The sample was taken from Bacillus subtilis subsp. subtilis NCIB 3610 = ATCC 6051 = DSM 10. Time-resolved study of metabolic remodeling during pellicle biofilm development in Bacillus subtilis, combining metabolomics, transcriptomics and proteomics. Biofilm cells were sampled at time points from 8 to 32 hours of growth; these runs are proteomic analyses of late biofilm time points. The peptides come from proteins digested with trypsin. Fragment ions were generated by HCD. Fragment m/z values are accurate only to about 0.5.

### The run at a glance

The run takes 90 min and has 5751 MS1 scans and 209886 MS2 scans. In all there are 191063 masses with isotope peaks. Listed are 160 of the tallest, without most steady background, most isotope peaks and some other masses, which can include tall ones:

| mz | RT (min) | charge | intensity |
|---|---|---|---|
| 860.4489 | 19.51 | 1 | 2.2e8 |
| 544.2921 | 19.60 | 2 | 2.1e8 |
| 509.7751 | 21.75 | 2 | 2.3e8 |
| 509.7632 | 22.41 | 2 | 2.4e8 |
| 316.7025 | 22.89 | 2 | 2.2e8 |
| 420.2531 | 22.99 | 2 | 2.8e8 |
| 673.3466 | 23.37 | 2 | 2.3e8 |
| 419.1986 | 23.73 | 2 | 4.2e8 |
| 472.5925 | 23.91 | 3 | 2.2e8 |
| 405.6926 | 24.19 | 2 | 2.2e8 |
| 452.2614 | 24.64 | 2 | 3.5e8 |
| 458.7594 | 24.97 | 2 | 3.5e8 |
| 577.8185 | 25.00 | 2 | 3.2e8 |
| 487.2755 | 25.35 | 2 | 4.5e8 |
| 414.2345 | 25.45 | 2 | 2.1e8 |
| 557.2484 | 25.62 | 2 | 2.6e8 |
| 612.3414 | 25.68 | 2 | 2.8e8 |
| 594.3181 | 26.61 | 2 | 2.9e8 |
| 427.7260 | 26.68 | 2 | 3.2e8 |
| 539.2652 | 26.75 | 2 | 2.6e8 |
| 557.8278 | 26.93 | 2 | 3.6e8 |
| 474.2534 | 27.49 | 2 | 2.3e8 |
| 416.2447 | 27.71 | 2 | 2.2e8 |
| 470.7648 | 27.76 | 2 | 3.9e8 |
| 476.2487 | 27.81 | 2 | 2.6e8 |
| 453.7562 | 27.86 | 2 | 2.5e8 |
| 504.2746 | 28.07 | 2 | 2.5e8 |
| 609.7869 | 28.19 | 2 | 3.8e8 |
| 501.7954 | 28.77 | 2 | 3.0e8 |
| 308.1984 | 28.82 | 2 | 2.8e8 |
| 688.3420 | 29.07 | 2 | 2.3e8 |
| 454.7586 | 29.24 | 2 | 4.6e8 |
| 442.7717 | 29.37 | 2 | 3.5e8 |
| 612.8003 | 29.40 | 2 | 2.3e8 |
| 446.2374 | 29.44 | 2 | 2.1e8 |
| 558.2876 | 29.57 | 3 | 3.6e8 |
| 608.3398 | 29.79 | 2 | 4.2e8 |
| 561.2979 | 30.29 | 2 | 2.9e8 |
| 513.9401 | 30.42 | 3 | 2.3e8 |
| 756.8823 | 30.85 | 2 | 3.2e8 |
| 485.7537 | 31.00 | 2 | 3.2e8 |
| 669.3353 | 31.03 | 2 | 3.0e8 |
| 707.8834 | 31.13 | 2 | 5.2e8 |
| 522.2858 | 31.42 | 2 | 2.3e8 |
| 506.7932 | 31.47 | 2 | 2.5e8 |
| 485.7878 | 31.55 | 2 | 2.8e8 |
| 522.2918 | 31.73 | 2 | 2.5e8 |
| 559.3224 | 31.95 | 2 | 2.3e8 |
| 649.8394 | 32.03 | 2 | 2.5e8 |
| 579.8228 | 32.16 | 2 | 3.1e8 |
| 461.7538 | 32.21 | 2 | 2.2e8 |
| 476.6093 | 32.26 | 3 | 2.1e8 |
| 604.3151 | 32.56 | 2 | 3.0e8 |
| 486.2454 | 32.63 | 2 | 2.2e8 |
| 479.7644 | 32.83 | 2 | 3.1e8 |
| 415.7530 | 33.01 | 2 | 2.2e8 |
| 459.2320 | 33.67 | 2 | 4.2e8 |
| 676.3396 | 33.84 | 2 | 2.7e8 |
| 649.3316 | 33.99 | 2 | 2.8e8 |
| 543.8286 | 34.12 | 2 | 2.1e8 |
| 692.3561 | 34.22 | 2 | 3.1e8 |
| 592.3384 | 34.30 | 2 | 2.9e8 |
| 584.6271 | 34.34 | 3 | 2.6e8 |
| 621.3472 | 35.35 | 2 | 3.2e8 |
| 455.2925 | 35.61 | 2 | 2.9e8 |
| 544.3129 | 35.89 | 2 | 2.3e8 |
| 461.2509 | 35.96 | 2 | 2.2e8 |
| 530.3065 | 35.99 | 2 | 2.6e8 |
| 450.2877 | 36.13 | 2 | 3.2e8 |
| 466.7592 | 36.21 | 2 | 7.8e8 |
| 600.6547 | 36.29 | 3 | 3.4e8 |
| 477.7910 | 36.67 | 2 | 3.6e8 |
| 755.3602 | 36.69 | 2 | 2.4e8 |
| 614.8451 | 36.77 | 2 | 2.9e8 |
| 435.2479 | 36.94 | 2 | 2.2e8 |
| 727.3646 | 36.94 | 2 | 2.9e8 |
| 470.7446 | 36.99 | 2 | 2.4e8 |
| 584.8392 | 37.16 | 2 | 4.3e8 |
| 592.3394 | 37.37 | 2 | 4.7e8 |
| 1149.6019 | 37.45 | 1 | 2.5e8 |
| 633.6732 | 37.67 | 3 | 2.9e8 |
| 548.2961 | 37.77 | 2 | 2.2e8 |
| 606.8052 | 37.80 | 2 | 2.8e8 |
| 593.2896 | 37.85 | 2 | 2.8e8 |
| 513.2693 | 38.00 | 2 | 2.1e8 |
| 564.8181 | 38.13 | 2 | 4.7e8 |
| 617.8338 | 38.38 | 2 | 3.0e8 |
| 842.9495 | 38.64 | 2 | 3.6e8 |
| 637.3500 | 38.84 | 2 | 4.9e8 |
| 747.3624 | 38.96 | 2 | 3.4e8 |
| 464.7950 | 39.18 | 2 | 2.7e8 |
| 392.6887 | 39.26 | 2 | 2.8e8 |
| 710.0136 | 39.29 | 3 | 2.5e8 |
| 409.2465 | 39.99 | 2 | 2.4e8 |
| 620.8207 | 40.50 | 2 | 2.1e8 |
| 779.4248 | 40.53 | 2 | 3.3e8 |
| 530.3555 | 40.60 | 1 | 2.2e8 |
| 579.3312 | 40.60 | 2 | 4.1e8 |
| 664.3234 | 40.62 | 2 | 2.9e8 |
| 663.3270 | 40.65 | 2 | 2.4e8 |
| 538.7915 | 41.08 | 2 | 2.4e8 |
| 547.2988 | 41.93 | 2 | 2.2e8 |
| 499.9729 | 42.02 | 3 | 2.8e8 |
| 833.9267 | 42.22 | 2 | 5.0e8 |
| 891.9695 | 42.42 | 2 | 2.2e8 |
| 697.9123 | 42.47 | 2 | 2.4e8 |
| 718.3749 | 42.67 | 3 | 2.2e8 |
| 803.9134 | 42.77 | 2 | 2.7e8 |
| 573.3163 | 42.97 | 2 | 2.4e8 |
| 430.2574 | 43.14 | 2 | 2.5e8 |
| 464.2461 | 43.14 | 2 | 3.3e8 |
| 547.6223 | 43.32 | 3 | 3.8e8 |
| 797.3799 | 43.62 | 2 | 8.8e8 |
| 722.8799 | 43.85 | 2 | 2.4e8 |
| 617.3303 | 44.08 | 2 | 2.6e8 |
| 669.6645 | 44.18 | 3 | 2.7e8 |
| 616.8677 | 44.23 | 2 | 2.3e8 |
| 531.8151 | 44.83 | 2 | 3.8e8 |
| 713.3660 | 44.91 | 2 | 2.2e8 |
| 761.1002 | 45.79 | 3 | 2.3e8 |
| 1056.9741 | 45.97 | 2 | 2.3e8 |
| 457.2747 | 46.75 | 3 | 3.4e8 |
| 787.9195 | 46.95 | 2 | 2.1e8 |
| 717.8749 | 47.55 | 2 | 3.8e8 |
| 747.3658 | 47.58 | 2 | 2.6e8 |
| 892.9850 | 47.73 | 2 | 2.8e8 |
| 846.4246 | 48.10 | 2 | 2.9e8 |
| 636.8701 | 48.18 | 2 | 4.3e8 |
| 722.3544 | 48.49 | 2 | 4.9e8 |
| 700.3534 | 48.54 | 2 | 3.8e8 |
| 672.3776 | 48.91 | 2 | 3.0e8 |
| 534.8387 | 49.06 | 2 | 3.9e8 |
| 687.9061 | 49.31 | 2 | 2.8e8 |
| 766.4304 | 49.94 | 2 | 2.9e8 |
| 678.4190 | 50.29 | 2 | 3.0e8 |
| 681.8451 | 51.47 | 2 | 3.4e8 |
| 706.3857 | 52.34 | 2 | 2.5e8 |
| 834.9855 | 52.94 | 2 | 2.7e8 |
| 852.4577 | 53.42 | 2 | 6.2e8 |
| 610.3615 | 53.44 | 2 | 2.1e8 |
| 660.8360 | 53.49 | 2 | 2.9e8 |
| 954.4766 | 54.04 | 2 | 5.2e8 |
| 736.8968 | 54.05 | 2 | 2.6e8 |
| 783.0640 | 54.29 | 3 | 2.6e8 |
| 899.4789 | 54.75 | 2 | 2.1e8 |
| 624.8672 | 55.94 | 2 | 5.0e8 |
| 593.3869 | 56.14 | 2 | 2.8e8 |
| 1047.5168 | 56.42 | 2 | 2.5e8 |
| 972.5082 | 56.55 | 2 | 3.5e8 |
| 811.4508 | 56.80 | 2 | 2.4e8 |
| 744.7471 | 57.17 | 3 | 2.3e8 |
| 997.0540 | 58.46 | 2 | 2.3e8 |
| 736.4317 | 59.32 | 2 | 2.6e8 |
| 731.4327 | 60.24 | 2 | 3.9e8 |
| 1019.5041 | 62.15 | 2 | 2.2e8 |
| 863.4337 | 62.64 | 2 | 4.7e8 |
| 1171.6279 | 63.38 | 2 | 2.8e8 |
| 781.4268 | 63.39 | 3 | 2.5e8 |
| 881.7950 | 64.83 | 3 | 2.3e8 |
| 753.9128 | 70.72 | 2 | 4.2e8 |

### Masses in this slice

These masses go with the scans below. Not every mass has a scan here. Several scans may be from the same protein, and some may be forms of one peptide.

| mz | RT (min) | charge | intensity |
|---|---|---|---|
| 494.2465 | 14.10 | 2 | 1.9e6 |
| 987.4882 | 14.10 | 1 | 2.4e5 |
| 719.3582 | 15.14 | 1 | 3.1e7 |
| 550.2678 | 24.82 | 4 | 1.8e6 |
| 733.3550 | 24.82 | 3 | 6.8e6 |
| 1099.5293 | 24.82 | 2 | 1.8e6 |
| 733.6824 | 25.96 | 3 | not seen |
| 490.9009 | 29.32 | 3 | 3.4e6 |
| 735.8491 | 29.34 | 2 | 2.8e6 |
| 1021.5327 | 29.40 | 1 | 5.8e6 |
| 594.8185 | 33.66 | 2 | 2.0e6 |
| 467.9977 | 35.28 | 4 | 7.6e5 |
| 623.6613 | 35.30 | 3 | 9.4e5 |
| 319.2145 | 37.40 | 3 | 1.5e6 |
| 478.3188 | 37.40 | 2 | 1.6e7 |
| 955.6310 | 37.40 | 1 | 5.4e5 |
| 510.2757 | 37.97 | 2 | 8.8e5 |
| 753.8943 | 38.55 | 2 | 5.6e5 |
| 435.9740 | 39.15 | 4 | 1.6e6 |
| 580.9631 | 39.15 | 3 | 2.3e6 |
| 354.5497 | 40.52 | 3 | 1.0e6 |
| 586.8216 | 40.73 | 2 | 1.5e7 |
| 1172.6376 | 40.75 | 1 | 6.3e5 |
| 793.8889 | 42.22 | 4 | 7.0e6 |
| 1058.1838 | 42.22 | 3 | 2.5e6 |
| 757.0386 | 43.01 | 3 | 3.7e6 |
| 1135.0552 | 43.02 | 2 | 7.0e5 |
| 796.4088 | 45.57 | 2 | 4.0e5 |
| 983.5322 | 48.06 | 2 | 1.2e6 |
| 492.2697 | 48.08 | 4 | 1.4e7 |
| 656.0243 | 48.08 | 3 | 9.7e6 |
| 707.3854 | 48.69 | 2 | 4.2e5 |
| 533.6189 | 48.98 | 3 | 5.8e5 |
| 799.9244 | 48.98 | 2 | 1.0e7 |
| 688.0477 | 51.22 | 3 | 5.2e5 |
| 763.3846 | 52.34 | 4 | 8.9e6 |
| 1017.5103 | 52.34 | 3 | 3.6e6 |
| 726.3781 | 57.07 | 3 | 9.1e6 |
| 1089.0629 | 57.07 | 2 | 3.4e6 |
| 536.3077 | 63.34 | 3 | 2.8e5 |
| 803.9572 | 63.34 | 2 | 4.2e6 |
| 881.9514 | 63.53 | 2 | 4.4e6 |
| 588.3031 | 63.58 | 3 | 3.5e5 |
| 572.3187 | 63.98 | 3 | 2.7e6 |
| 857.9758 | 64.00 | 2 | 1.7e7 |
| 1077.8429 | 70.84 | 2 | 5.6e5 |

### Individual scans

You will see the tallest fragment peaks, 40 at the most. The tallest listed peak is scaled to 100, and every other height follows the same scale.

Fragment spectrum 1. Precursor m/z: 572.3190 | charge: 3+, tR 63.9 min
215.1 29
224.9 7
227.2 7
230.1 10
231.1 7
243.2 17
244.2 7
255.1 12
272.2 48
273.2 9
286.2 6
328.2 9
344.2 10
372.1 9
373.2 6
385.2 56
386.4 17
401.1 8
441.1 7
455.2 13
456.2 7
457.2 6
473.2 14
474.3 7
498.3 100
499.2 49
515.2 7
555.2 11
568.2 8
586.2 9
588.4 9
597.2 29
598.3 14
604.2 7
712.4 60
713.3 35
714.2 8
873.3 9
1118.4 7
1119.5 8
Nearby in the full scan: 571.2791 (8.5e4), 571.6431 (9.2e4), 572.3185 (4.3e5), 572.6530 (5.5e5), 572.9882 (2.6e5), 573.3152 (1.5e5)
Identified fragments: 272.2 y2 +PR; 385.2 y3 +I; 498.3 y4 +L; 597.2 y5 +V; 712.4 y6 +D; 243.2 b2 +EL; 604.2 b5 +FTL; 1118.4 b10; 255.1 y2-NH3; 372.1 b3-H2O; 473.2 b4-H2O; 586.2 b5-H2O; 873.3 b8-NH3; 215.1 a2; 598.3 y5 iso1; 713.3 y6 iso1
Assignment: ELFTLNDGLDVLIPR
Reliability: 0.99
Alternative assignments: -

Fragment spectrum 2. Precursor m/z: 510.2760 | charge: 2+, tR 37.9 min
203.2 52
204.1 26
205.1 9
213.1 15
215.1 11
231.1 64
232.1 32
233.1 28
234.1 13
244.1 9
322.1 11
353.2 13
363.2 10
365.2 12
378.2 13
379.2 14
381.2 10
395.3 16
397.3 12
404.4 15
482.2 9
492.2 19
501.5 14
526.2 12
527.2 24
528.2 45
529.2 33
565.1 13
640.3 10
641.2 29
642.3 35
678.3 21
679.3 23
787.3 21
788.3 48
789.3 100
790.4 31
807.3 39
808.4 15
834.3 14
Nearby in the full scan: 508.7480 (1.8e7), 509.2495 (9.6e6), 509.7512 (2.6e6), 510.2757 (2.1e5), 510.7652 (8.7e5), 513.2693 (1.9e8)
Identified fragments: 322.1 y2 +FR; 565.1 y4 +GW; 679.3 y5 +N; 807.3 y6 +Q; 404.4 y6 2+; 213.1 b2 +VL; 501.5 precursor-H2O 2+; 808.4 y6 iso1
Assignment: VLQNGWFR
Reliability: 0.80
Alternative assignments: -

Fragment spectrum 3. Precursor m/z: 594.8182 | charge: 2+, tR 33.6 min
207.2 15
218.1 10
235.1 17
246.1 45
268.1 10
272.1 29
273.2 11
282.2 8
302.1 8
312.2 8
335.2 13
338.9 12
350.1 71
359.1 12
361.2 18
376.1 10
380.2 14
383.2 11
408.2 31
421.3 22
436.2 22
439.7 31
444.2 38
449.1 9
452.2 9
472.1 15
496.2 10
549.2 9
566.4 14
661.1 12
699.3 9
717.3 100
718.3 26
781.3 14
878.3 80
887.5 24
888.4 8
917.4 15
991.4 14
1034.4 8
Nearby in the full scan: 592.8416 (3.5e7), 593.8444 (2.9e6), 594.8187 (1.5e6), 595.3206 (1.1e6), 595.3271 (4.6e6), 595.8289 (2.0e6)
Identified fragments: 335.2 y3 +STK; 436.2 y4 +T; 549.2 y5 +L; 717.3 y7 +PA; 887.5 y9 +GL; 1034.4 y10 +M[+15.9949]; 566.4 y11 2+ +P; 302.1 b3 +GPM[+15.9949]; 472.1 b5 +GL; 699.3 y7-H2O; 350.1 y7-H2O 2+; 359.1 b4 or y7 2+; 444.2 y9 2+ or a5; 718.3 y7 iso1; 888.4 y9 iso1
Assignment: GPM[+15.9949]GLPALTSTK
Reliability: 0.99
Alternative assignments: -

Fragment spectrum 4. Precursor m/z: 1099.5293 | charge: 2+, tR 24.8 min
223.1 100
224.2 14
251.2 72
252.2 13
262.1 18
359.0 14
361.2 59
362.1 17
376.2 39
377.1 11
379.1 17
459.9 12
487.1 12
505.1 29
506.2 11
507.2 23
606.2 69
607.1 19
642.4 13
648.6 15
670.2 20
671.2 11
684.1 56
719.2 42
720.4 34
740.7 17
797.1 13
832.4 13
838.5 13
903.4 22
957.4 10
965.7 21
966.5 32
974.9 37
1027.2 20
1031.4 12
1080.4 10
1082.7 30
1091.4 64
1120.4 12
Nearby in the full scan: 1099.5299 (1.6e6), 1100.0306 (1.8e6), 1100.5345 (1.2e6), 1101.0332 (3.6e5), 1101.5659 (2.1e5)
Identified fragments: 262.1 y2 +DK; 376.2 y3 +N; 505.1 y4 +E; 606.2 y5 +T; 719.2 y6 +L; 832.4 y7 +I; 903.4 y8 +A; 974.9 y17 2+; 1031.4 y18 2+ +I; 251.2 b2 +HI; 379.1 b3 +Q; 507.2 b4 +Q; 670.2 b5 +Y; 359.0 y3-NH3; 487.1 y4-H2O; 361.2 b3-H2O; 223.1 a2; 642.4 a5; 1091.4 precursor-NH3 2+; 377.1 y3 iso1; 506.2 y4 iso1; 607.1 y5 iso1; 671.2 b5 iso1
Assignment: HIQQYGTNHSEAILTENDK
Reliability: 0.99
Alternative assignments: -

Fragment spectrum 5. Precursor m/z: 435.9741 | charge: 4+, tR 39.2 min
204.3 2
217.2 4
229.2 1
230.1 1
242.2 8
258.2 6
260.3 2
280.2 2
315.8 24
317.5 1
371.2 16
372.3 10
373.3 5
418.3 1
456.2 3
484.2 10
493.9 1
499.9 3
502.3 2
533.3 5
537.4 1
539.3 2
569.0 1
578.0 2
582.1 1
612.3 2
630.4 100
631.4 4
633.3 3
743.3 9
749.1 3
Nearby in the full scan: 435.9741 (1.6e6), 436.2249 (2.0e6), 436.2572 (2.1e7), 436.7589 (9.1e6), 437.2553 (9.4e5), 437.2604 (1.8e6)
Identified fragments: 204.3 y2 +GK; 578.0 y10 2+; 749.1 y13 2+ +DVQ; 217.2 a2
Assignment: MIDVQHIDHSFTIGK
Reliability: 0.90
Alternative assignments: -

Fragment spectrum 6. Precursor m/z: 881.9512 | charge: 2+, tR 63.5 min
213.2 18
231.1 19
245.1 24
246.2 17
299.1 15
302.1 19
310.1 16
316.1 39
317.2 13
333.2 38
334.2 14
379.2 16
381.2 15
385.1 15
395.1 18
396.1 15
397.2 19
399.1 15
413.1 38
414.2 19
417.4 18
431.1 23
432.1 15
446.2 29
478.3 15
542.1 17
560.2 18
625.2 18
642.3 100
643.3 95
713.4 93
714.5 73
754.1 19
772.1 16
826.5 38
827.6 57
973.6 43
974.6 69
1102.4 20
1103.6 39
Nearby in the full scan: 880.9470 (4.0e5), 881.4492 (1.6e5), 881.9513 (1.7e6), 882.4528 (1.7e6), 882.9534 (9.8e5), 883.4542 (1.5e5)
Identified fragments: 333.2 y3 +SVK; 446.2 y4 +L; 642.3 y6 +PV; 713.4 y7 +A; 826.5 y8 +L; 973.6 y9 +F; 1102.4 y10 +E; 245.1 b2 +ED; 431.1 b3 +W; 560.2 b4 +E; 316.1 y3-NH3; 478.3 y9-H2O 2+; 413.1 b3-H2O; 542.1 b4-H2O
Assignment: EDWETEFLAPVLSVK
Reliability: 0.99
Alternative assignments: -

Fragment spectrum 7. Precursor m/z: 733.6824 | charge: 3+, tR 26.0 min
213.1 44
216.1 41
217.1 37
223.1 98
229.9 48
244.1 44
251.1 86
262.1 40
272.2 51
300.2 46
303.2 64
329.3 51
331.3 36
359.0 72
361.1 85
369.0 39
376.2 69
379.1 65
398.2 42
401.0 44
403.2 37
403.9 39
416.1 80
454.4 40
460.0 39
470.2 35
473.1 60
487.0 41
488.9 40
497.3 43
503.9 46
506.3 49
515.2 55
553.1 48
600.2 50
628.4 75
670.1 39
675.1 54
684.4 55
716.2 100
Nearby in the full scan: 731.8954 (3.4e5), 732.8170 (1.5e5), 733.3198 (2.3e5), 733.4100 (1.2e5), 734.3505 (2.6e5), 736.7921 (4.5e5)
Identified fragments: nothing assigned
Assignment: unknown

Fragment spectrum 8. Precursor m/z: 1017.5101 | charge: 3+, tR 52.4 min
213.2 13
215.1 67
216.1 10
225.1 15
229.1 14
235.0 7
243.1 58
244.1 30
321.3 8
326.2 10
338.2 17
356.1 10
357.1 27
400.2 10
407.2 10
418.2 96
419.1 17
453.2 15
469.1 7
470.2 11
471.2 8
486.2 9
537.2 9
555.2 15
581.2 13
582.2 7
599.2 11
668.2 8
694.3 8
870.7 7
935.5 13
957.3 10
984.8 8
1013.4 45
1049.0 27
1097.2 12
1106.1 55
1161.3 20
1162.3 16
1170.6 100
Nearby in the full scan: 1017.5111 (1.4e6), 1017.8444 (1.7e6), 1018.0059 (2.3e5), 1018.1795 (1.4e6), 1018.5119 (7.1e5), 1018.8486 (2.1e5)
Identified fragments: 321.3 y3 +SSK; 418.2 y4 +P; 555.2 y5 +H; 668.2 y6 +L; 957.3 y8 +C[+57.0215]E; 870.7 y15 2+; 984.8 y17 2+ +VE; 1013.4 y18 2+ +G; 1049.0 y19 2+ +A; 243.1 b2 +EL; 356.1 b3 +L; 599.2 b5 +DQ; 400.2 y4-H2O; 225.1 b2-H2O; 338.2 b3-H2O; 453.2 b4-H2O; 581.2 b5-H2O; 694.3 b6-H2O; 215.1 a2; 419.1 y4 iso1
Assignment: ELLDQLENAGVEIRGDELVC[+57.0215]ELHPSSK
Reliability: 0.99
Alternative assignments: -

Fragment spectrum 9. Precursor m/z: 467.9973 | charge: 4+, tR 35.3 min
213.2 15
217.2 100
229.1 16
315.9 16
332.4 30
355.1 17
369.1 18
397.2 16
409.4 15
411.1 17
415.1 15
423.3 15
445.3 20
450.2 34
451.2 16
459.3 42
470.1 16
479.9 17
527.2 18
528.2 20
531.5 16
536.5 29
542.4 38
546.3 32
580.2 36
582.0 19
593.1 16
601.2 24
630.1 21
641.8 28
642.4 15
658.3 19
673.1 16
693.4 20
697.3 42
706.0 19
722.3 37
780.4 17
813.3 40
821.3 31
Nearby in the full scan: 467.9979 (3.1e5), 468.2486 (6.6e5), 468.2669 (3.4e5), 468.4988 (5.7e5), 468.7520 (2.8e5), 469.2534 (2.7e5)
Identified fragments: 445.3 y4; 546.3 y5 +T; 693.4 y6 +F; 780.4 y7 +S; 459.3 y8 2+ +H; 641.8 y11 2+ +HID; 706.0 y12 2+ +Q; 813.3 y14 2+ +DV; 542.4 y14 3+; 217.2 a2
Assignment: MIDVQHIDHSFTIGKK
Reliability: 0.99
Alternative assignments: -

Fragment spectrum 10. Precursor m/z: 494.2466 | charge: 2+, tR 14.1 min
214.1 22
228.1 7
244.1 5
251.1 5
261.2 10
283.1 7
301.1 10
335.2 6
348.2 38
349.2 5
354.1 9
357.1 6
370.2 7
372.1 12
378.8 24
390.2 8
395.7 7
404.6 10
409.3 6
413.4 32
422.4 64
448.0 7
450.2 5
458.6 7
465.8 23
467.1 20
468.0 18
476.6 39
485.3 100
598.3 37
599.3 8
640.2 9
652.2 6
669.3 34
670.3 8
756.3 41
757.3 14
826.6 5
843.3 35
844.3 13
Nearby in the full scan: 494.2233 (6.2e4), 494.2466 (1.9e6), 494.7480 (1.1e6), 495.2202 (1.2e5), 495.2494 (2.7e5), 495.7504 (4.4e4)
Identified fragments: 261.2 y2 +NK; 348.2 y3 +S; 598.3 y5 +IH; 669.3 y6 +A; 335.2 y6 2+; 756.3 y7 +S; 378.8 y7 2+; 843.3 y8 +S; 422.4 y8 2+; 465.8 y9 2+ +S; 390.2 b5; 640.2 b7 +IH; 244.1 y2-NH3; 467.1 y4-H2O; 652.2 y6-NH3; 214.1 b3-H2O; 301.1 b4-H2O; 372.1 b5-H2O; 485.3 precursor-H2O 2+; 599.3 y5 iso1; 670.3 y6 iso1; 757.3 y7 iso1; 844.3 y8 iso1
Assignment: GSSSAIHSNK
Reliability: 0.99
Alternative assignments: -

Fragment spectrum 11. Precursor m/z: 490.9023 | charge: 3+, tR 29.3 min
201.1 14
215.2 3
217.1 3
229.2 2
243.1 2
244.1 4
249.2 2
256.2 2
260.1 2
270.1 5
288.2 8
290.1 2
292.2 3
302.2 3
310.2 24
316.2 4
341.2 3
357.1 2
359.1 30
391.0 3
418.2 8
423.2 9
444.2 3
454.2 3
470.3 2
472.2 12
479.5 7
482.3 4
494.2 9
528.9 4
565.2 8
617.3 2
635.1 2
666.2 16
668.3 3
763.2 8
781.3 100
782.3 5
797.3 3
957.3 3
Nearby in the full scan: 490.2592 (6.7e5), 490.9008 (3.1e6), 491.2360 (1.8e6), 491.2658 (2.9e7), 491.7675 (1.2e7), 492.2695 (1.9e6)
Against scan 8, this peptide measures about 1579.82 Da lighter. The peaks in common include that scan's y4, y6 and y8.
Identified fragments: 418.2 y4; 668.3 y6 +LH; 797.3 y7 +E; 957.3 y8 +C[+57.0215]; 479.5 y8 2+; 528.9 y9 2+ +V; 472.2 y12 3+ +DEL; 302.2 b3 +GDE; 217.1 y2-NH3
Assignment: GDELVC[+57.0215]ELHPSSK
Reliability: 0.90
Alternative assignments: -

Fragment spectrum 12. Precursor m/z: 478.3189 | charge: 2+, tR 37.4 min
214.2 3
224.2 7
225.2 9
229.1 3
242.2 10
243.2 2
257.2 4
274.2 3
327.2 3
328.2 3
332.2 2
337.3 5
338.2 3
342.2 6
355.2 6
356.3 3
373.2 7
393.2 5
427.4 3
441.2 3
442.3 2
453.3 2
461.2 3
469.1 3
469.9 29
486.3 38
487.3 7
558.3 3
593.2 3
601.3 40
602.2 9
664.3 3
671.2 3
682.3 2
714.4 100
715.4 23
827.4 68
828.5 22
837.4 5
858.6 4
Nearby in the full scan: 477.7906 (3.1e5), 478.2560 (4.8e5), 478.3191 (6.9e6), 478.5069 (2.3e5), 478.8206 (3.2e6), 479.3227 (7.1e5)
Identified fragments: 274.2 y2 +VR; 373.2 y3 +V; 486.3 y4 +L; 601.3 y5 +D; 714.4 y6 +I; 827.4 y7 +L; 242.2 b2 +KL; 682.3 b6; 257.2 y2-NH3; 224.2 b2-H2O; 225.2 b2-NH3; 337.3 b3-H2O; 453.3 b4-NH3; 214.2 a2; 327.2 a3; 487.3 y4 iso1; 602.2 y5 iso1; 715.4 y6 iso1; 828.5 y7 iso1
Assignment: KLIDLVVR
Reliability: 0.99
Alternative assignments: -

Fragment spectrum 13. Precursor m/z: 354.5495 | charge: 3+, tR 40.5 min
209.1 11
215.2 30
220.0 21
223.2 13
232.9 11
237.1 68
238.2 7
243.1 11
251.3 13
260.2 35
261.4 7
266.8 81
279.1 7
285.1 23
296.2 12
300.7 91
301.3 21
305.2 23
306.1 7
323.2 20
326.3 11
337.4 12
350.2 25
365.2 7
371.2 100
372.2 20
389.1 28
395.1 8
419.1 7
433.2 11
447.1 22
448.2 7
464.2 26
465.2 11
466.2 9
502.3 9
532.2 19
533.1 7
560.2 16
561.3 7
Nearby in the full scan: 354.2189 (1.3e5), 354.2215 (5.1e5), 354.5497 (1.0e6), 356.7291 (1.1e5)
Identified fragments: 260.2 y2 +LK; 251.3 y4 2+ +IQ; 337.4 y6 2+ +GD; 389.1 b3 +FKI; 371.2 b3-H2O or y3-NH3
Assignment: FKIGDIQLK
Reliability: 0.25
Alternative assignments: -

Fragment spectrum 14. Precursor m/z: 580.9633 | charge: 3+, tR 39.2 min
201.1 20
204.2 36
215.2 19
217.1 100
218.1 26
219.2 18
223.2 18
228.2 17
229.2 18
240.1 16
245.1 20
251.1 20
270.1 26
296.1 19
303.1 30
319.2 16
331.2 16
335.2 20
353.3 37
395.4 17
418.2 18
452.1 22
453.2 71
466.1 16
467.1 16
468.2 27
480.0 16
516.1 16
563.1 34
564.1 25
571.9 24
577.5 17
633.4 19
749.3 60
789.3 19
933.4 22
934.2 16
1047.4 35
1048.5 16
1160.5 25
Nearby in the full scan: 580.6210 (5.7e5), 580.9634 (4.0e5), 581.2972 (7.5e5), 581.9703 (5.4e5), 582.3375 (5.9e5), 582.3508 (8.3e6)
Against scan 9, this peptide measures about 128.09 Da lighter. Moved by the same mass, divided by the ion's charge: scan 9's y5 to 418.2 (y4 here), y8 2+ to 395.4 (y7 2+ here), y14 2+ to 749.3 (y13 2+ here).
Identified fragments: 204.2 y2 +GK; 418.2 y4 +TI; 789.3 y7 +HSF; 395.4 y7 2+; 453.2 y8 2+ +D; 749.3 y13 2+; 245.1 b2 +MI; 217.1 a2
Assignment: MIDVQHIDHSFTIGK
Reliability: 0.90
Alternative assignments: -

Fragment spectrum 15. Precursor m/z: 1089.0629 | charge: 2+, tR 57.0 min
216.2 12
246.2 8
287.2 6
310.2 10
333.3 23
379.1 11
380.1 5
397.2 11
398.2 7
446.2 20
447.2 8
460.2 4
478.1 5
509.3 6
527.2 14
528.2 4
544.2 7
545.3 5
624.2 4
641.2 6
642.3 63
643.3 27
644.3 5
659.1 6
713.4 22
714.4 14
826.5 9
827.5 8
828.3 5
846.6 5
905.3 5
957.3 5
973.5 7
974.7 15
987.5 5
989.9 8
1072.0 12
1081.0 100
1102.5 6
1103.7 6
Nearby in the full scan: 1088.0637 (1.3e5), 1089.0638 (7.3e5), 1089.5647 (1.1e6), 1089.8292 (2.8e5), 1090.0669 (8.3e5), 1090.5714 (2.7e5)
Against scan 6, the neutral mass is about 414.22 Da heavier. Shared peaks include that scan's y3, y4, y6, y7, y8, y9 and y10. Shifted by that mass: scan 6's b2 to 659.1 (b6 here).
Identified fragments: 246.2 y2 +VK; 333.3 y3 +S; 446.2 y4 +L; 642.3 y6 +PV; 713.4 y7 +A; 826.5 y8 +L; 973.5 y9 +F; 1102.5 y10 +E; 989.9 y17 2+; 287.2 b3 +QAS; 544.2 b5 +KE; 659.1 b6 +D; 397.2 b4-H2O; 527.2 b5-NH3; 641.2 b6-H2O; 957.3 b8-NH3; 1081.0 precursor-NH3 2+; 447.2 y4 iso1; 643.3 y6 iso1
Assignment: QASKEDWETEFLAPVLSVK
Reliability: 0.99
Alternative assignments: -

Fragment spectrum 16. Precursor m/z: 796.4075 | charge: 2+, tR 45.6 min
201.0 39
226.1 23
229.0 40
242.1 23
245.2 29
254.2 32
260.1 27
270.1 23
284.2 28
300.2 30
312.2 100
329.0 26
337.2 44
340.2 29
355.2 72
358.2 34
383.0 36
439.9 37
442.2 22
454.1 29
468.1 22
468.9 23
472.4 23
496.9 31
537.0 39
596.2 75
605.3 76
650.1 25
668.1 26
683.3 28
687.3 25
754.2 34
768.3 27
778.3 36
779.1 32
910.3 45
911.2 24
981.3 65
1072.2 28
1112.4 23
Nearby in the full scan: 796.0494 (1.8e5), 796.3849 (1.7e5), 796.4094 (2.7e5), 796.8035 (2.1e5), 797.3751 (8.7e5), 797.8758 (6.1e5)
Identified fragments: 754.2 y6; 910.3 y8 +GV; 981.3 y9 +A; 1112.4 y10 +M; 605.3 y11 2+ +P; 312.2 b3 +VVL; 383.0 b4 +A; 284.2 a3; 911.2 y8 iso1
Assignment: VVLAPMAGVC[+57.0215]NSAFR
Reliability: 0.90
Alternative assignments: -

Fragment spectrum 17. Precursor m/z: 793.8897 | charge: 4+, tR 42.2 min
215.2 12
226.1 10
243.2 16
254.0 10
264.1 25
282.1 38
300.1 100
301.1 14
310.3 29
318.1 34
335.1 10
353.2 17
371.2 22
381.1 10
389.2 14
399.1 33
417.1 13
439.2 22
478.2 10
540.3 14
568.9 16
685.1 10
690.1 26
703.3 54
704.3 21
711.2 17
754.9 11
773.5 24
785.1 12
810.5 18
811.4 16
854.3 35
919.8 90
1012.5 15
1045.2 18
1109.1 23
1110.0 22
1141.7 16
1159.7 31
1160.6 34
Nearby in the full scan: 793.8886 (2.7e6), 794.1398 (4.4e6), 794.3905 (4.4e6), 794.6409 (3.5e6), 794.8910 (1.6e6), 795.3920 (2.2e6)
Identified fragments: 478.2 y4; 703.3 y6 +PQ; 1045.2 y18 2+; 1109.1 y20 2+ +GA; 1159.7 y21 2+ +T; 773.5 y21 3+; 854.3 y23 3+ +LE; 919.8 y25 3+ +PV; 318.1 b3 +EST; 417.1 b4 +V; 1141.7 b12; 300.1 b3-H2O; 399.1 b4-H2O; 389.2 a4; 704.3 y6 iso1
Assignment: ESTVPVLETGAGNC[+57.0215]HIFIDETAKPQMAEK
Reliability: 0.90
Alternative assignments: -

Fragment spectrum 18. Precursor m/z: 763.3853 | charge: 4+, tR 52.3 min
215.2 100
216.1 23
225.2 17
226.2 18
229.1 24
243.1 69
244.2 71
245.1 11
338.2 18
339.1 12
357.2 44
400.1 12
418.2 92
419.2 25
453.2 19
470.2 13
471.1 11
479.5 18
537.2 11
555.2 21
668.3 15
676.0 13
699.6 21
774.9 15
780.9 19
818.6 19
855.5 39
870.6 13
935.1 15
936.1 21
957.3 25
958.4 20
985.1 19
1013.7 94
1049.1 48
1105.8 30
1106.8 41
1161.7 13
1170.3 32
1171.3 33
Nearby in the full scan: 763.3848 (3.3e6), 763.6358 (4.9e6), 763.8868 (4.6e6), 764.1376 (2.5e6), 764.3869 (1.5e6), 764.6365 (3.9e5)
The same neutral mass as scan 8, at another charge and at about the same time. Shared peaks include that scan's b2, y4, y5, y6, y8 and y15 2+.
Identified fragments: 418.2 y4; 555.2 y5 +H; 668.3 y6 +L; 957.3 y8 +C[+57.0215]E; 479.5 y8 2+; 870.6 y15 2+; 935.1 y16 2+ +E; 676.0 y18 3+ +GV; 699.6 y19 3+ +A; 1105.8 y20 2+ +N; 1170.3 y21 2+ +E; 243.1 b2 +EL; 400.1 y4-H2O; 225.2 b2-H2O; 338.2 b3-H2O; 453.2 b4-H2O; 215.2 a2; 419.2 y4 iso1
Assignment: ELLDQLENAGVEIRGDELVC[+57.0215]ELHPSSK
Reliability: 0.90
Alternative assignments: -

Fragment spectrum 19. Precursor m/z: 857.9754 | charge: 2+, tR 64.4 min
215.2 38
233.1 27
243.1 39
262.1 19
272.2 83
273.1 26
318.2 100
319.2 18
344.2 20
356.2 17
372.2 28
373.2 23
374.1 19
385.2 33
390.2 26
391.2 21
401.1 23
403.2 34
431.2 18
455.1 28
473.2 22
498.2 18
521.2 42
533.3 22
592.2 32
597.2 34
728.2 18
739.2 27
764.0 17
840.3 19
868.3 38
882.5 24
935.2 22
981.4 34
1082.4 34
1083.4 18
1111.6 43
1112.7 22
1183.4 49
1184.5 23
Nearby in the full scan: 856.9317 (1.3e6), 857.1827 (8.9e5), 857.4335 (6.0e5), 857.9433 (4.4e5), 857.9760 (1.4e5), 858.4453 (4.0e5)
Same neutral mass as scan 1, at another charge and at about the same time. The peaks in common include scan 1's b2, y2, y3, y4 and y5.
Identified fragments: 272.2 y2 +PR; 385.2 y3 +I; 498.2 y4 +L; 597.2 y5 +V; 882.5 y8 +GLD; 1111.6 y10 +ND; 243.1 b2 +EL; 390.2 b3 +F; 372.2 b3-H2O; 473.2 b4-H2O; 215.2 a2; 1112.7 y10 iso1
Assignment: ELFTLNDGLDVLIPR
Reliability: 0.99
Alternative assignments: -

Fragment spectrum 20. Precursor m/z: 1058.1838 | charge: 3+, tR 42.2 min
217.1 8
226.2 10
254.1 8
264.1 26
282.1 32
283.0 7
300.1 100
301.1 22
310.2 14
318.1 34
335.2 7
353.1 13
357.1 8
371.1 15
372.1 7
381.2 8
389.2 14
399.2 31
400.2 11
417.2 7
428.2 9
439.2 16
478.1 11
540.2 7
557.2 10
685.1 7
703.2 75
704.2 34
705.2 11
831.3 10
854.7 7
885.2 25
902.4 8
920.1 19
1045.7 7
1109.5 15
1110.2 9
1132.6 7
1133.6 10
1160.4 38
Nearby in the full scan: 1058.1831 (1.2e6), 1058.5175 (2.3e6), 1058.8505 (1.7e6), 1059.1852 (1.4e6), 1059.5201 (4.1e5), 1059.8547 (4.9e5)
The same neutral mass as scan 17, at another charge and at about the same time. The peaks in common include scan 17's b3, b4, y4, y6 and y20 2+.
Identified fragments: 478.1 y4; 703.2 y6 +PQ; 831.3 y7 +K; 902.4 y8 +A; 1132.6 y10 +ET; 1109.5 y20 2+; 217.1 b2 +ES; 318.1 b3 +T; 417.2 b4 +V; 428.2 b8 2+; 685.1 y6-H2O; 300.1 b3-H2O; 399.2 b4-H2O; 389.2 a4; 400.2 b4-H2O iso1; 704.2 y6 iso1
Assignment: ESTVPVLETGAGNC[+57.0215]HIFIDETAKPQMAEK
Reliability: 0.90
Alternative assignments: -

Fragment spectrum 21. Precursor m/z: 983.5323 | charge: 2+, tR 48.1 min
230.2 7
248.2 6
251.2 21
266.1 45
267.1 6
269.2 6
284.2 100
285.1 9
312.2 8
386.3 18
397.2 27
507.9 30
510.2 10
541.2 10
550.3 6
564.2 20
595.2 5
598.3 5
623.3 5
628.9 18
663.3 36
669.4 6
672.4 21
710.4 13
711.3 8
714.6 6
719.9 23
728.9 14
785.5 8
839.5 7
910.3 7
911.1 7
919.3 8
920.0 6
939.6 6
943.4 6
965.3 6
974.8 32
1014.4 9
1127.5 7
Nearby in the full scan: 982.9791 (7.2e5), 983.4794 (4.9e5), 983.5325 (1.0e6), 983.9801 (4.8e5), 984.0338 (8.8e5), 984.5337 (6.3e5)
Identified fragments: 284.2 y2 +HK; 397.2 y3 +I; 510.2 y4 +L; 623.3 y5 +L; 710.4 y6 +S; 839.5 y7 +E; 230.2 b2 +TQ; 386.3 b3 +R; 669.4 b6 +PSV; 943.4 b8 +C[+57.0215]N; 1014.4 b9 +A; 507.9 b9 2+; 1127.5 b10 +I; 564.2 b10 2+; 628.9 b11 2+ +E; 672.4 b12 2+ +S; 728.9 b13 2+ +L; 785.5 b14 2+ +L; 266.1 y2-H2O; 663.3 b12-H2O 2+; 974.8 precursor-H2O 2+; 711.3 y6 iso1
Assignment: TQRPSVC[+57.0215]NAIESLLIHK
Reliability: 0.99
Alternative assignments: -

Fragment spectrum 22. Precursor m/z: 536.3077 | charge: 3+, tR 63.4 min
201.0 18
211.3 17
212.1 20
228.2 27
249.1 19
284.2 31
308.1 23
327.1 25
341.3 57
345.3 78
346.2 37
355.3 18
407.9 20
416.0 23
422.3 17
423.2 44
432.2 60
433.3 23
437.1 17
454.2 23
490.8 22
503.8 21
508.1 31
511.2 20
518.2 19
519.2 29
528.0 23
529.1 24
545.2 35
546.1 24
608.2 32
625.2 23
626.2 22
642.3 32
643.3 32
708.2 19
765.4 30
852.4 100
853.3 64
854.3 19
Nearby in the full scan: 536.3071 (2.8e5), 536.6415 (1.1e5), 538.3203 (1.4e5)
Identified fragments: 345.3 y3 +PTK; 432.2 y4 +S; 545.2 y5 +I; 765.4 y7 +GY; 852.4 y8 +S; 642.3 b6; 284.2 b3-H2O; 511.2 b5-H2O; 625.2 b6-NH3; 433.3 y4 iso1; 853.3 y8 iso1
Assignment: STLLNLISGYISPTK
Reliability: 0.99
Alternative assignments: -

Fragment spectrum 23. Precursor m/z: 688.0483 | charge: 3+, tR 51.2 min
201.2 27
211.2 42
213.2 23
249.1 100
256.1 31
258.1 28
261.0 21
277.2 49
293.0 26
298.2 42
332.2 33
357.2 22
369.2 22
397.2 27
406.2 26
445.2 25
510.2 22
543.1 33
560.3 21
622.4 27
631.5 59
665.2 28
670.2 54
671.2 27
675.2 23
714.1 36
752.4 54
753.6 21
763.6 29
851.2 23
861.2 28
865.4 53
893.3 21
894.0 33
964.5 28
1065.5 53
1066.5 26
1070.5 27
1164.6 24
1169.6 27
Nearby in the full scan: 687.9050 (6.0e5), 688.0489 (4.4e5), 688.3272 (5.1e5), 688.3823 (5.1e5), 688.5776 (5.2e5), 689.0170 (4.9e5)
Identified fragments: 543.1 y5; 1070.5 y10; 1169.6 y11 +V; 670.2 y13 2+ +AV; 714.1 y14 2+ +S; 763.6 y15 2+ +V; 277.2 b2 +IY; 406.2 b3 +E; 893.3 b8; 249.1 a2
Assignment: IYEMVSAVVDAVNKPVTVK
Reliability: 0.99
Alternative assignments: -

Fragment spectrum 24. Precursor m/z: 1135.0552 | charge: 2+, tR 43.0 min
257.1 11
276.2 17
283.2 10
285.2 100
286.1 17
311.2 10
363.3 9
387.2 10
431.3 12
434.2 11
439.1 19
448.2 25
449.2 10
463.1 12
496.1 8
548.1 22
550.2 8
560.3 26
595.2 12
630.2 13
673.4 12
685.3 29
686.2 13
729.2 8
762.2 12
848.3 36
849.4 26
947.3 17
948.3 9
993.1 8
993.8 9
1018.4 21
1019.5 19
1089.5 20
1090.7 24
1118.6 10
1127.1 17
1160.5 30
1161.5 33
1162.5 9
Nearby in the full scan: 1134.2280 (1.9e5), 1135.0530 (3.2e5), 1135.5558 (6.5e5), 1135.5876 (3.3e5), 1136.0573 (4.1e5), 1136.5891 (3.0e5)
Identified fragments: 276.2 y2 +TR; 434.2 y4 +AS; 548.1 y5 +N; 685.3 y6 +H; 848.3 y7 +Y; 947.3 y8 +V; 1018.4 y9 +A; 1089.5 y10 +A; 1160.5 y11 +A; 993.1 y18 2+; 285.2 b3 +NAV; 448.2 b4 +Y; 595.2 b5 +F; 431.3 b4-NH3; 257.1 a3; 449.2 b4 iso1; 686.2 y6 iso1; 948.3 y8 iso1
Assignment: NAVYFQTAVDAAAVYHNASTR
Reliability: 0.99
Alternative assignments: -

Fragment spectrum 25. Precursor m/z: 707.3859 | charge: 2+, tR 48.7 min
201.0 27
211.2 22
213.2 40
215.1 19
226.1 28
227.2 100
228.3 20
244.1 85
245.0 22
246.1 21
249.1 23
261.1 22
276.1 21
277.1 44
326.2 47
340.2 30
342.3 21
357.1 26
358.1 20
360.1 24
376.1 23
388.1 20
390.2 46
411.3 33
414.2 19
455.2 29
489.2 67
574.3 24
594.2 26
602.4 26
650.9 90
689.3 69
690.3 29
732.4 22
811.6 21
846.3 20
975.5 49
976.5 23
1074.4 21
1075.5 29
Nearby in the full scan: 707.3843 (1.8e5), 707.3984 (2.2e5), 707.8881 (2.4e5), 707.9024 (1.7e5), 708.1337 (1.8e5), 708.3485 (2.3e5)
Identified fragments: 244.1 y2 +PK; 357.1 y3 +L; 846.3 y7; 975.5 y8 +E; 1074.4 y9 +V; 602.4 y10 2+ +E; 650.9 y11 2+ +P; 211.2 b2 +IP; 340.2 b3 +E; 226.1 y2-H2O; 976.5 y8 iso1
Assignment: IPEVEFVNELPK
Reliability: 0.99
Alternative assignments: -

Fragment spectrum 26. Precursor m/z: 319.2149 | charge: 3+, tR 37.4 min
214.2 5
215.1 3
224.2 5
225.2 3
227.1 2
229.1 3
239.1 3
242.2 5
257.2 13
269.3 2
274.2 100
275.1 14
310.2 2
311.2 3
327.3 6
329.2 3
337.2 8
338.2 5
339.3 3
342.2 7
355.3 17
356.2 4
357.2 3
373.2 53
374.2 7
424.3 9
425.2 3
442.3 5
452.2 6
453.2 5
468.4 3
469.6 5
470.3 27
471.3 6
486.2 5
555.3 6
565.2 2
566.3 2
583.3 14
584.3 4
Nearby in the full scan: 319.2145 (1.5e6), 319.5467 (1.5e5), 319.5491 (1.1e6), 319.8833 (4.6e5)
The same neutral mass as scan 12, at another charge and at about the same time. Shared peaks include scan 12's b2, y2, y3 and y4.
Identified fragments: 274.2 y2 +VR; 373.2 y3 +V; 486.2 y4 +L; 242.2 b2 +KL; 355.3 b3 +I; 470.3 b4 +D; 583.3 b5 +L; 257.2 y2-NH3; 337.2 b3-H2O; 214.2 a2; 327.3 a3; 374.2 y3 iso1; 471.3 b4 iso1
Assignment: KLIDLVVR
Reliability: 0.99
Alternative assignments: -

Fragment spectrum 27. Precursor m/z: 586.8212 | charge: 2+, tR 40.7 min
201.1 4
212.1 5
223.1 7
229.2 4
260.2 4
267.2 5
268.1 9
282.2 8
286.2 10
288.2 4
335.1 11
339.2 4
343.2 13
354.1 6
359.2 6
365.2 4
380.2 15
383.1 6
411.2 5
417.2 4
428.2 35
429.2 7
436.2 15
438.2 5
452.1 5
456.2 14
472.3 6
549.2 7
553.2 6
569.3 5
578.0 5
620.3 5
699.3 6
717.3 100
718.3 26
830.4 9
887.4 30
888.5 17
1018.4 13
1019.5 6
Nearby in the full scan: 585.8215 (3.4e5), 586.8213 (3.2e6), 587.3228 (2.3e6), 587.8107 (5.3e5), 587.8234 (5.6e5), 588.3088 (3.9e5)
Relative to scan 3, this peptide measures about 15.99 Da lighter. The peaks in common include that scan's y3, y4, y5, y7 and y9. Moved by the same mass: scan 3's b3 to 286.2, b5 to 456.2, y10 to 1018.4.
Identified fragments: 335.1 y3 +STK; 436.2 y4 +T; 549.2 y5 +L; 620.3 y6 +A; 717.3 y7 +P; 359.2 y7 2+; 830.4 y8 +L; 887.4 y9 +G; 1018.4 y10 +M; 286.2 b3 +GPM; 343.2 b4 +G; 456.2 b5 +L; 553.2 b6 +P; 699.3 y7-H2O; 268.1 b3-H2O; 438.2 b5-H2O; 428.2 a5; 718.3 y7 iso1; 888.5 y9 iso1; 1019.5 y10 iso1
Assignment: GPMGLPALTSTK
Reliability: 0.99
Alternative assignments: -

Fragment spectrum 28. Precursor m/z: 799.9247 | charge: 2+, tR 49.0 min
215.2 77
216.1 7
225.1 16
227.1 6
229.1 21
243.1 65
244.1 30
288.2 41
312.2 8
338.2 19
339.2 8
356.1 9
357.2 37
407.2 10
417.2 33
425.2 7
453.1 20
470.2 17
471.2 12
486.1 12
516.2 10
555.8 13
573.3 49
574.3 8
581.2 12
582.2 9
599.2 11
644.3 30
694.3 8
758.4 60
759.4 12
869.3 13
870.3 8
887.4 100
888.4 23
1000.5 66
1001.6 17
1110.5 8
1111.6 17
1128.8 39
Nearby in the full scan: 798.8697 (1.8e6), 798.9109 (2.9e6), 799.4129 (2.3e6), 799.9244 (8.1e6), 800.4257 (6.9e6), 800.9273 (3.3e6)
Relative to scan 8, the neutral mass is about 1451.67 Da lighter. Shared peaks include that scan's b2, b3 and b5.
Identified fragments: 288.2 y2 +IR; 417.2 y3 +E; 516.2 y4 +V; 573.3 y5 +G; 644.3 y6 +A; 758.4 y7 +N; 887.4 y8 +E; 1000.5 y9 +L; 243.1 b2 +EL; 356.1 b3 +L; 471.2 b4 +D; 599.2 b5 +Q; 1110.5 y10-H2O; 1111.6 y10-NH3; 555.8 y10-H2O 2+; 225.1 b2-H2O; 338.2 b3-H2O; 453.1 b4-H2O; 581.2 b5-H2O; 694.3 b6-H2O; 215.2 a2; 574.3 y5 iso1; 759.4 y7 iso1; 888.4 y8 iso1; 1001.6 y9 iso1
Assignment: ELLDQLENAGVEIR
Reliability: 0.99
Alternative assignments: -

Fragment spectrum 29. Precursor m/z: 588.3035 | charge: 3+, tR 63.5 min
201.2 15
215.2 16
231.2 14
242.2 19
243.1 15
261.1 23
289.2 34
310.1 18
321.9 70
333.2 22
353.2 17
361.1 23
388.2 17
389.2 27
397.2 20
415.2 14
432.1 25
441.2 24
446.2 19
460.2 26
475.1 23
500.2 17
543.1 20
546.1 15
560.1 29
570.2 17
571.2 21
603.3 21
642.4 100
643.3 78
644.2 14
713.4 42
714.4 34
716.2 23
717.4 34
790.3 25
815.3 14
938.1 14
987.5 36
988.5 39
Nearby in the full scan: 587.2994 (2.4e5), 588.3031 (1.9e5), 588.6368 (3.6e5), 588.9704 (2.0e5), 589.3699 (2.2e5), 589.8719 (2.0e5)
The same neutral mass as scan 6, in a different charge state and at about the same time. Shared peaks include scan 6's b4, y3, y4, y6 and y7.
Identified fragments: 333.2 y3 +SVK; 446.2 y4 +L; 642.4 y6 +PV; 321.9 y6 2+; 713.4 y7 +A; 560.1 b4; 790.3 b6 +TE; 460.2 b7-H2O 2+
Assignment: EDWETEFLAPVLSVK
Reliability: 0.90
Alternative assignments: -

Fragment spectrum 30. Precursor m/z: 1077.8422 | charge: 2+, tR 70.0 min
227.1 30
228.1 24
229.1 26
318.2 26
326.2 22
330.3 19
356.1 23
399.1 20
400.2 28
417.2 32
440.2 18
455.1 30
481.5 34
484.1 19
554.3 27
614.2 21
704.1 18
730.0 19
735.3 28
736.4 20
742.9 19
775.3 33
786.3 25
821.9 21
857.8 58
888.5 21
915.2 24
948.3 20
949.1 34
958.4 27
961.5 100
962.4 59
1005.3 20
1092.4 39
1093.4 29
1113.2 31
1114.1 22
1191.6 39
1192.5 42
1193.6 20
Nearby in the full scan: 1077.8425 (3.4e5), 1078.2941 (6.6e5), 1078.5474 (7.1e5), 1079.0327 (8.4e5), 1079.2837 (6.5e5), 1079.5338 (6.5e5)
Identified fragments: nothing assigned
Assignment: unknown

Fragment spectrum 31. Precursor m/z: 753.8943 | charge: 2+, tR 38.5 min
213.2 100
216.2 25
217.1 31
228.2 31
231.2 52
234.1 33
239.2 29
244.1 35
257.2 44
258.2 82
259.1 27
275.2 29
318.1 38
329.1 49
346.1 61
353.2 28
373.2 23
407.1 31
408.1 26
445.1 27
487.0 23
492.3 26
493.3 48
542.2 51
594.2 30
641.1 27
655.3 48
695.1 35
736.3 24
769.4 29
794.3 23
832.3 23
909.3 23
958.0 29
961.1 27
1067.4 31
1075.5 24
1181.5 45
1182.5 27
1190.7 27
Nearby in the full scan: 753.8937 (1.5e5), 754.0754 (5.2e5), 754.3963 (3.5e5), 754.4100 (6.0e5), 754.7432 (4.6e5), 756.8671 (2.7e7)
Identified fragments: 594.2 y5; 695.1 y6 +T; 794.3 y7 +V; 909.3 y8 +D; 1067.4 y10 +GT; 1181.5 y11 +N; 213.2 b2 +IV; 373.2 y3-NH3; 1182.5 y11 iso1
Assignment: IVINGTDVTGFNEK
Reliability: 0.99
Alternative assignments: -

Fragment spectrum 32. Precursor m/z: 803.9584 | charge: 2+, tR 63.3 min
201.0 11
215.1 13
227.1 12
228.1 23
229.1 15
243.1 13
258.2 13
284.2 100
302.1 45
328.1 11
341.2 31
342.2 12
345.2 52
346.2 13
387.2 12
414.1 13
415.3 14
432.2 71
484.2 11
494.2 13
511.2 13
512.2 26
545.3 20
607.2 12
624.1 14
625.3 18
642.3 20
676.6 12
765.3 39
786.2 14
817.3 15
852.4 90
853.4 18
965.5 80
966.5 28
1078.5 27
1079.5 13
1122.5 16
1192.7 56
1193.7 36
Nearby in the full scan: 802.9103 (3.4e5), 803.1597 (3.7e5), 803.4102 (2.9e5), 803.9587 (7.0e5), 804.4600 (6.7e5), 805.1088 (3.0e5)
Same neutral mass as scan 22, at another charge and at about the same time. The peaks in common include scan 22's b6, y3, y4, y5, y7 and y8.
Identified fragments: 345.2 y3 +PTK; 432.2 y4 +S; 545.3 y5 +I; 765.3 y7 +GY; 852.4 y8 +S; 965.5 y9 +I; 1078.5 y10 +L; 1192.7 y11 +N; 302.1 b3 +STL; 415.3 b4 +L; 642.3 b6 +NL; 328.1 y3-NH3; 414.1 y4-H2O; 284.2 b3-H2O; 511.2 b5-H2O; 512.2 b5-NH3; 625.3 b6-NH3; 387.2 a4; 853.4 y8 iso1; 966.5 y9 iso1; 1079.5 y10 iso1; 1193.7 y11 iso1
Assignment: STLLNLISGYISPTK
Reliability: 0.99
Alternative assignments: -

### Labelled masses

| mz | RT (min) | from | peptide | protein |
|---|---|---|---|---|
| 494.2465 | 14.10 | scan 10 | GSSSAIHSNK | proA |
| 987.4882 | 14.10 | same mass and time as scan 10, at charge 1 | GSSSAIHSNK | proA |
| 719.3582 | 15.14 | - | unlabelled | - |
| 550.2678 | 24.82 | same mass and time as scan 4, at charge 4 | HIQQYGTNHSEAILTENDK | proA |
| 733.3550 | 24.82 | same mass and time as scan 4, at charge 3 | HIQQYGTNHSEAILTENDK | proA |
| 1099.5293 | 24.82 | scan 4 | HIQQYGTNHSEAILTENDK | proA |
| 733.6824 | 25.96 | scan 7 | unlabelled | - |
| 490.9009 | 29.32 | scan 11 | GDELVC[+57.0215]ELHPSSK | proA |
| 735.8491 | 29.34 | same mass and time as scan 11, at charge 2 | GDELVC[+57.0215]ELHPSSK | proA |
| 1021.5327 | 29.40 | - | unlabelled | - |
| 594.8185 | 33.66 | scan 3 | GPM[+15.9949]GLPALTSTK | proA |
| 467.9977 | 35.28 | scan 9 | MIDVQHIDHSFTIGKK | ytrE |
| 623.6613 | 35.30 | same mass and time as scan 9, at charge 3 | MIDVQHIDHSFTIGKK | ytrE |
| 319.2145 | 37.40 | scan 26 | KLIDLVVR | proA |
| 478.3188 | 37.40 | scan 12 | KLIDLVVR | proA |
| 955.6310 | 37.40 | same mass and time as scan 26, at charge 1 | KLIDLVVR | proA |
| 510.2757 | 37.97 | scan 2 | VLQNGWFR (uncertain) | ydaB, if the peptide is right |
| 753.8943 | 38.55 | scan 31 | IVINGTDVTGFNEK | ytrE |
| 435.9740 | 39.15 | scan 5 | MIDVQHIDHSFTIGK | ytrE |
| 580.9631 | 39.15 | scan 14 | MIDVQHIDHSFTIGK | ytrE |
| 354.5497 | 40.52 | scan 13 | FKIGDIQLK (only a guess) | dus1, if the peptide is right |
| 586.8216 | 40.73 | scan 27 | GPMGLPALTSTK | proA |
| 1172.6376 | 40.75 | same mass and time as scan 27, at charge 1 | GPMGLPALTSTK | proA |
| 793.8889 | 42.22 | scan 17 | ESTVPVLETGAGNC[+57.0215]HIFIDETAKPQMAEK | proA |
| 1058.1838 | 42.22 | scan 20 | ESTVPVLETGAGNC[+57.0215]HIFIDETAKPQMAEK | proA |
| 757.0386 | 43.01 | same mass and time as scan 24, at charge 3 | NAVYFQTAVDAAAVYHNASTR | proA |
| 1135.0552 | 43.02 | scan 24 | NAVYFQTAVDAAAVYHNASTR | proA |
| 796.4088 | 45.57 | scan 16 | VVLAPMAGVC[+57.0215]NSAFR | dus1 |
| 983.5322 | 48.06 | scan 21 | TQRPSVC[+57.0215]NAIESLLIHK | proA |
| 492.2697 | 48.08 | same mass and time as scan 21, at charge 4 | TQRPSVC[+57.0215]NAIESLLIHK | proA |
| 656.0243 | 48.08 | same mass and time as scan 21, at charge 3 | TQRPSVC[+57.0215]NAIESLLIHK | proA |
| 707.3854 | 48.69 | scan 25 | IPEVEFVNELPK | ydaB |
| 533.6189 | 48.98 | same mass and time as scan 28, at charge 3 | ELLDQLENAGVEIR | proA |
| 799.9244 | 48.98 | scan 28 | ELLDQLENAGVEIR | proA |
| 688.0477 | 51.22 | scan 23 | IYEMVSAVVDAVNKPVTVK | dus1 |
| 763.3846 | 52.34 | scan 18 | ELLDQLENAGVEIRGDELVC[+57.0215]ELHPSSK | proA |
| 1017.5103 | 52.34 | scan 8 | ELLDQLENAGVEIRGDELVC[+57.0215]ELHPSSK | proA |
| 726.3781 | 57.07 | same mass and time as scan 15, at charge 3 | QASKEDWETEFLAPVLSVK | proA |
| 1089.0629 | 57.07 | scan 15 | QASKEDWETEFLAPVLSVK | proA |
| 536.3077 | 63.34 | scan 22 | STLLNLISGYISPTK | ytrE |
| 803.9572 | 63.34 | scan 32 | STLLNLISGYISPTK | ytrE |
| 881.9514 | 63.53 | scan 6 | EDWETEFLAPVLSVK | proA |
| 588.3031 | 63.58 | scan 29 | EDWETEFLAPVLSVK | proA |
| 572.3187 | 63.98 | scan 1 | ELFTLNDGLDVLIPR | proA |
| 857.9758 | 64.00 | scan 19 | ELFTLNDGLDVLIPR | proA |
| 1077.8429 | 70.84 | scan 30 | unlabelled | - |

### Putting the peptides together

- Scans 1, 3, 4, 6, 8, 10, 11, 12, 15, 17, 18, 19, 20, 21, 24, 26, 27, 28 and 29: 13 peptides of Gamma-glutamyl phosphate reductase (proA, P39821). These scans cover residues 146-155, 188-202, 206-242, 249-265, 274-319, 330-369 and 393-404 of its 415 residues.
- Scans 5, 9, 14, 22, 31 and 32: 4 peptides of ABC transporter ATP-binding protein YtrE (ytrE, O34392). These scans cover residues 1-16, 49-63 and 66-79 of its 231 residues.
- Scans 16 and 23: 2 peptides of Probable tRNA-dihydrouridine synthase 1 (dus1, P37567). These scans cover residues 13-27 and 123-141 of its 333 residues. Scan 13 may belong here too.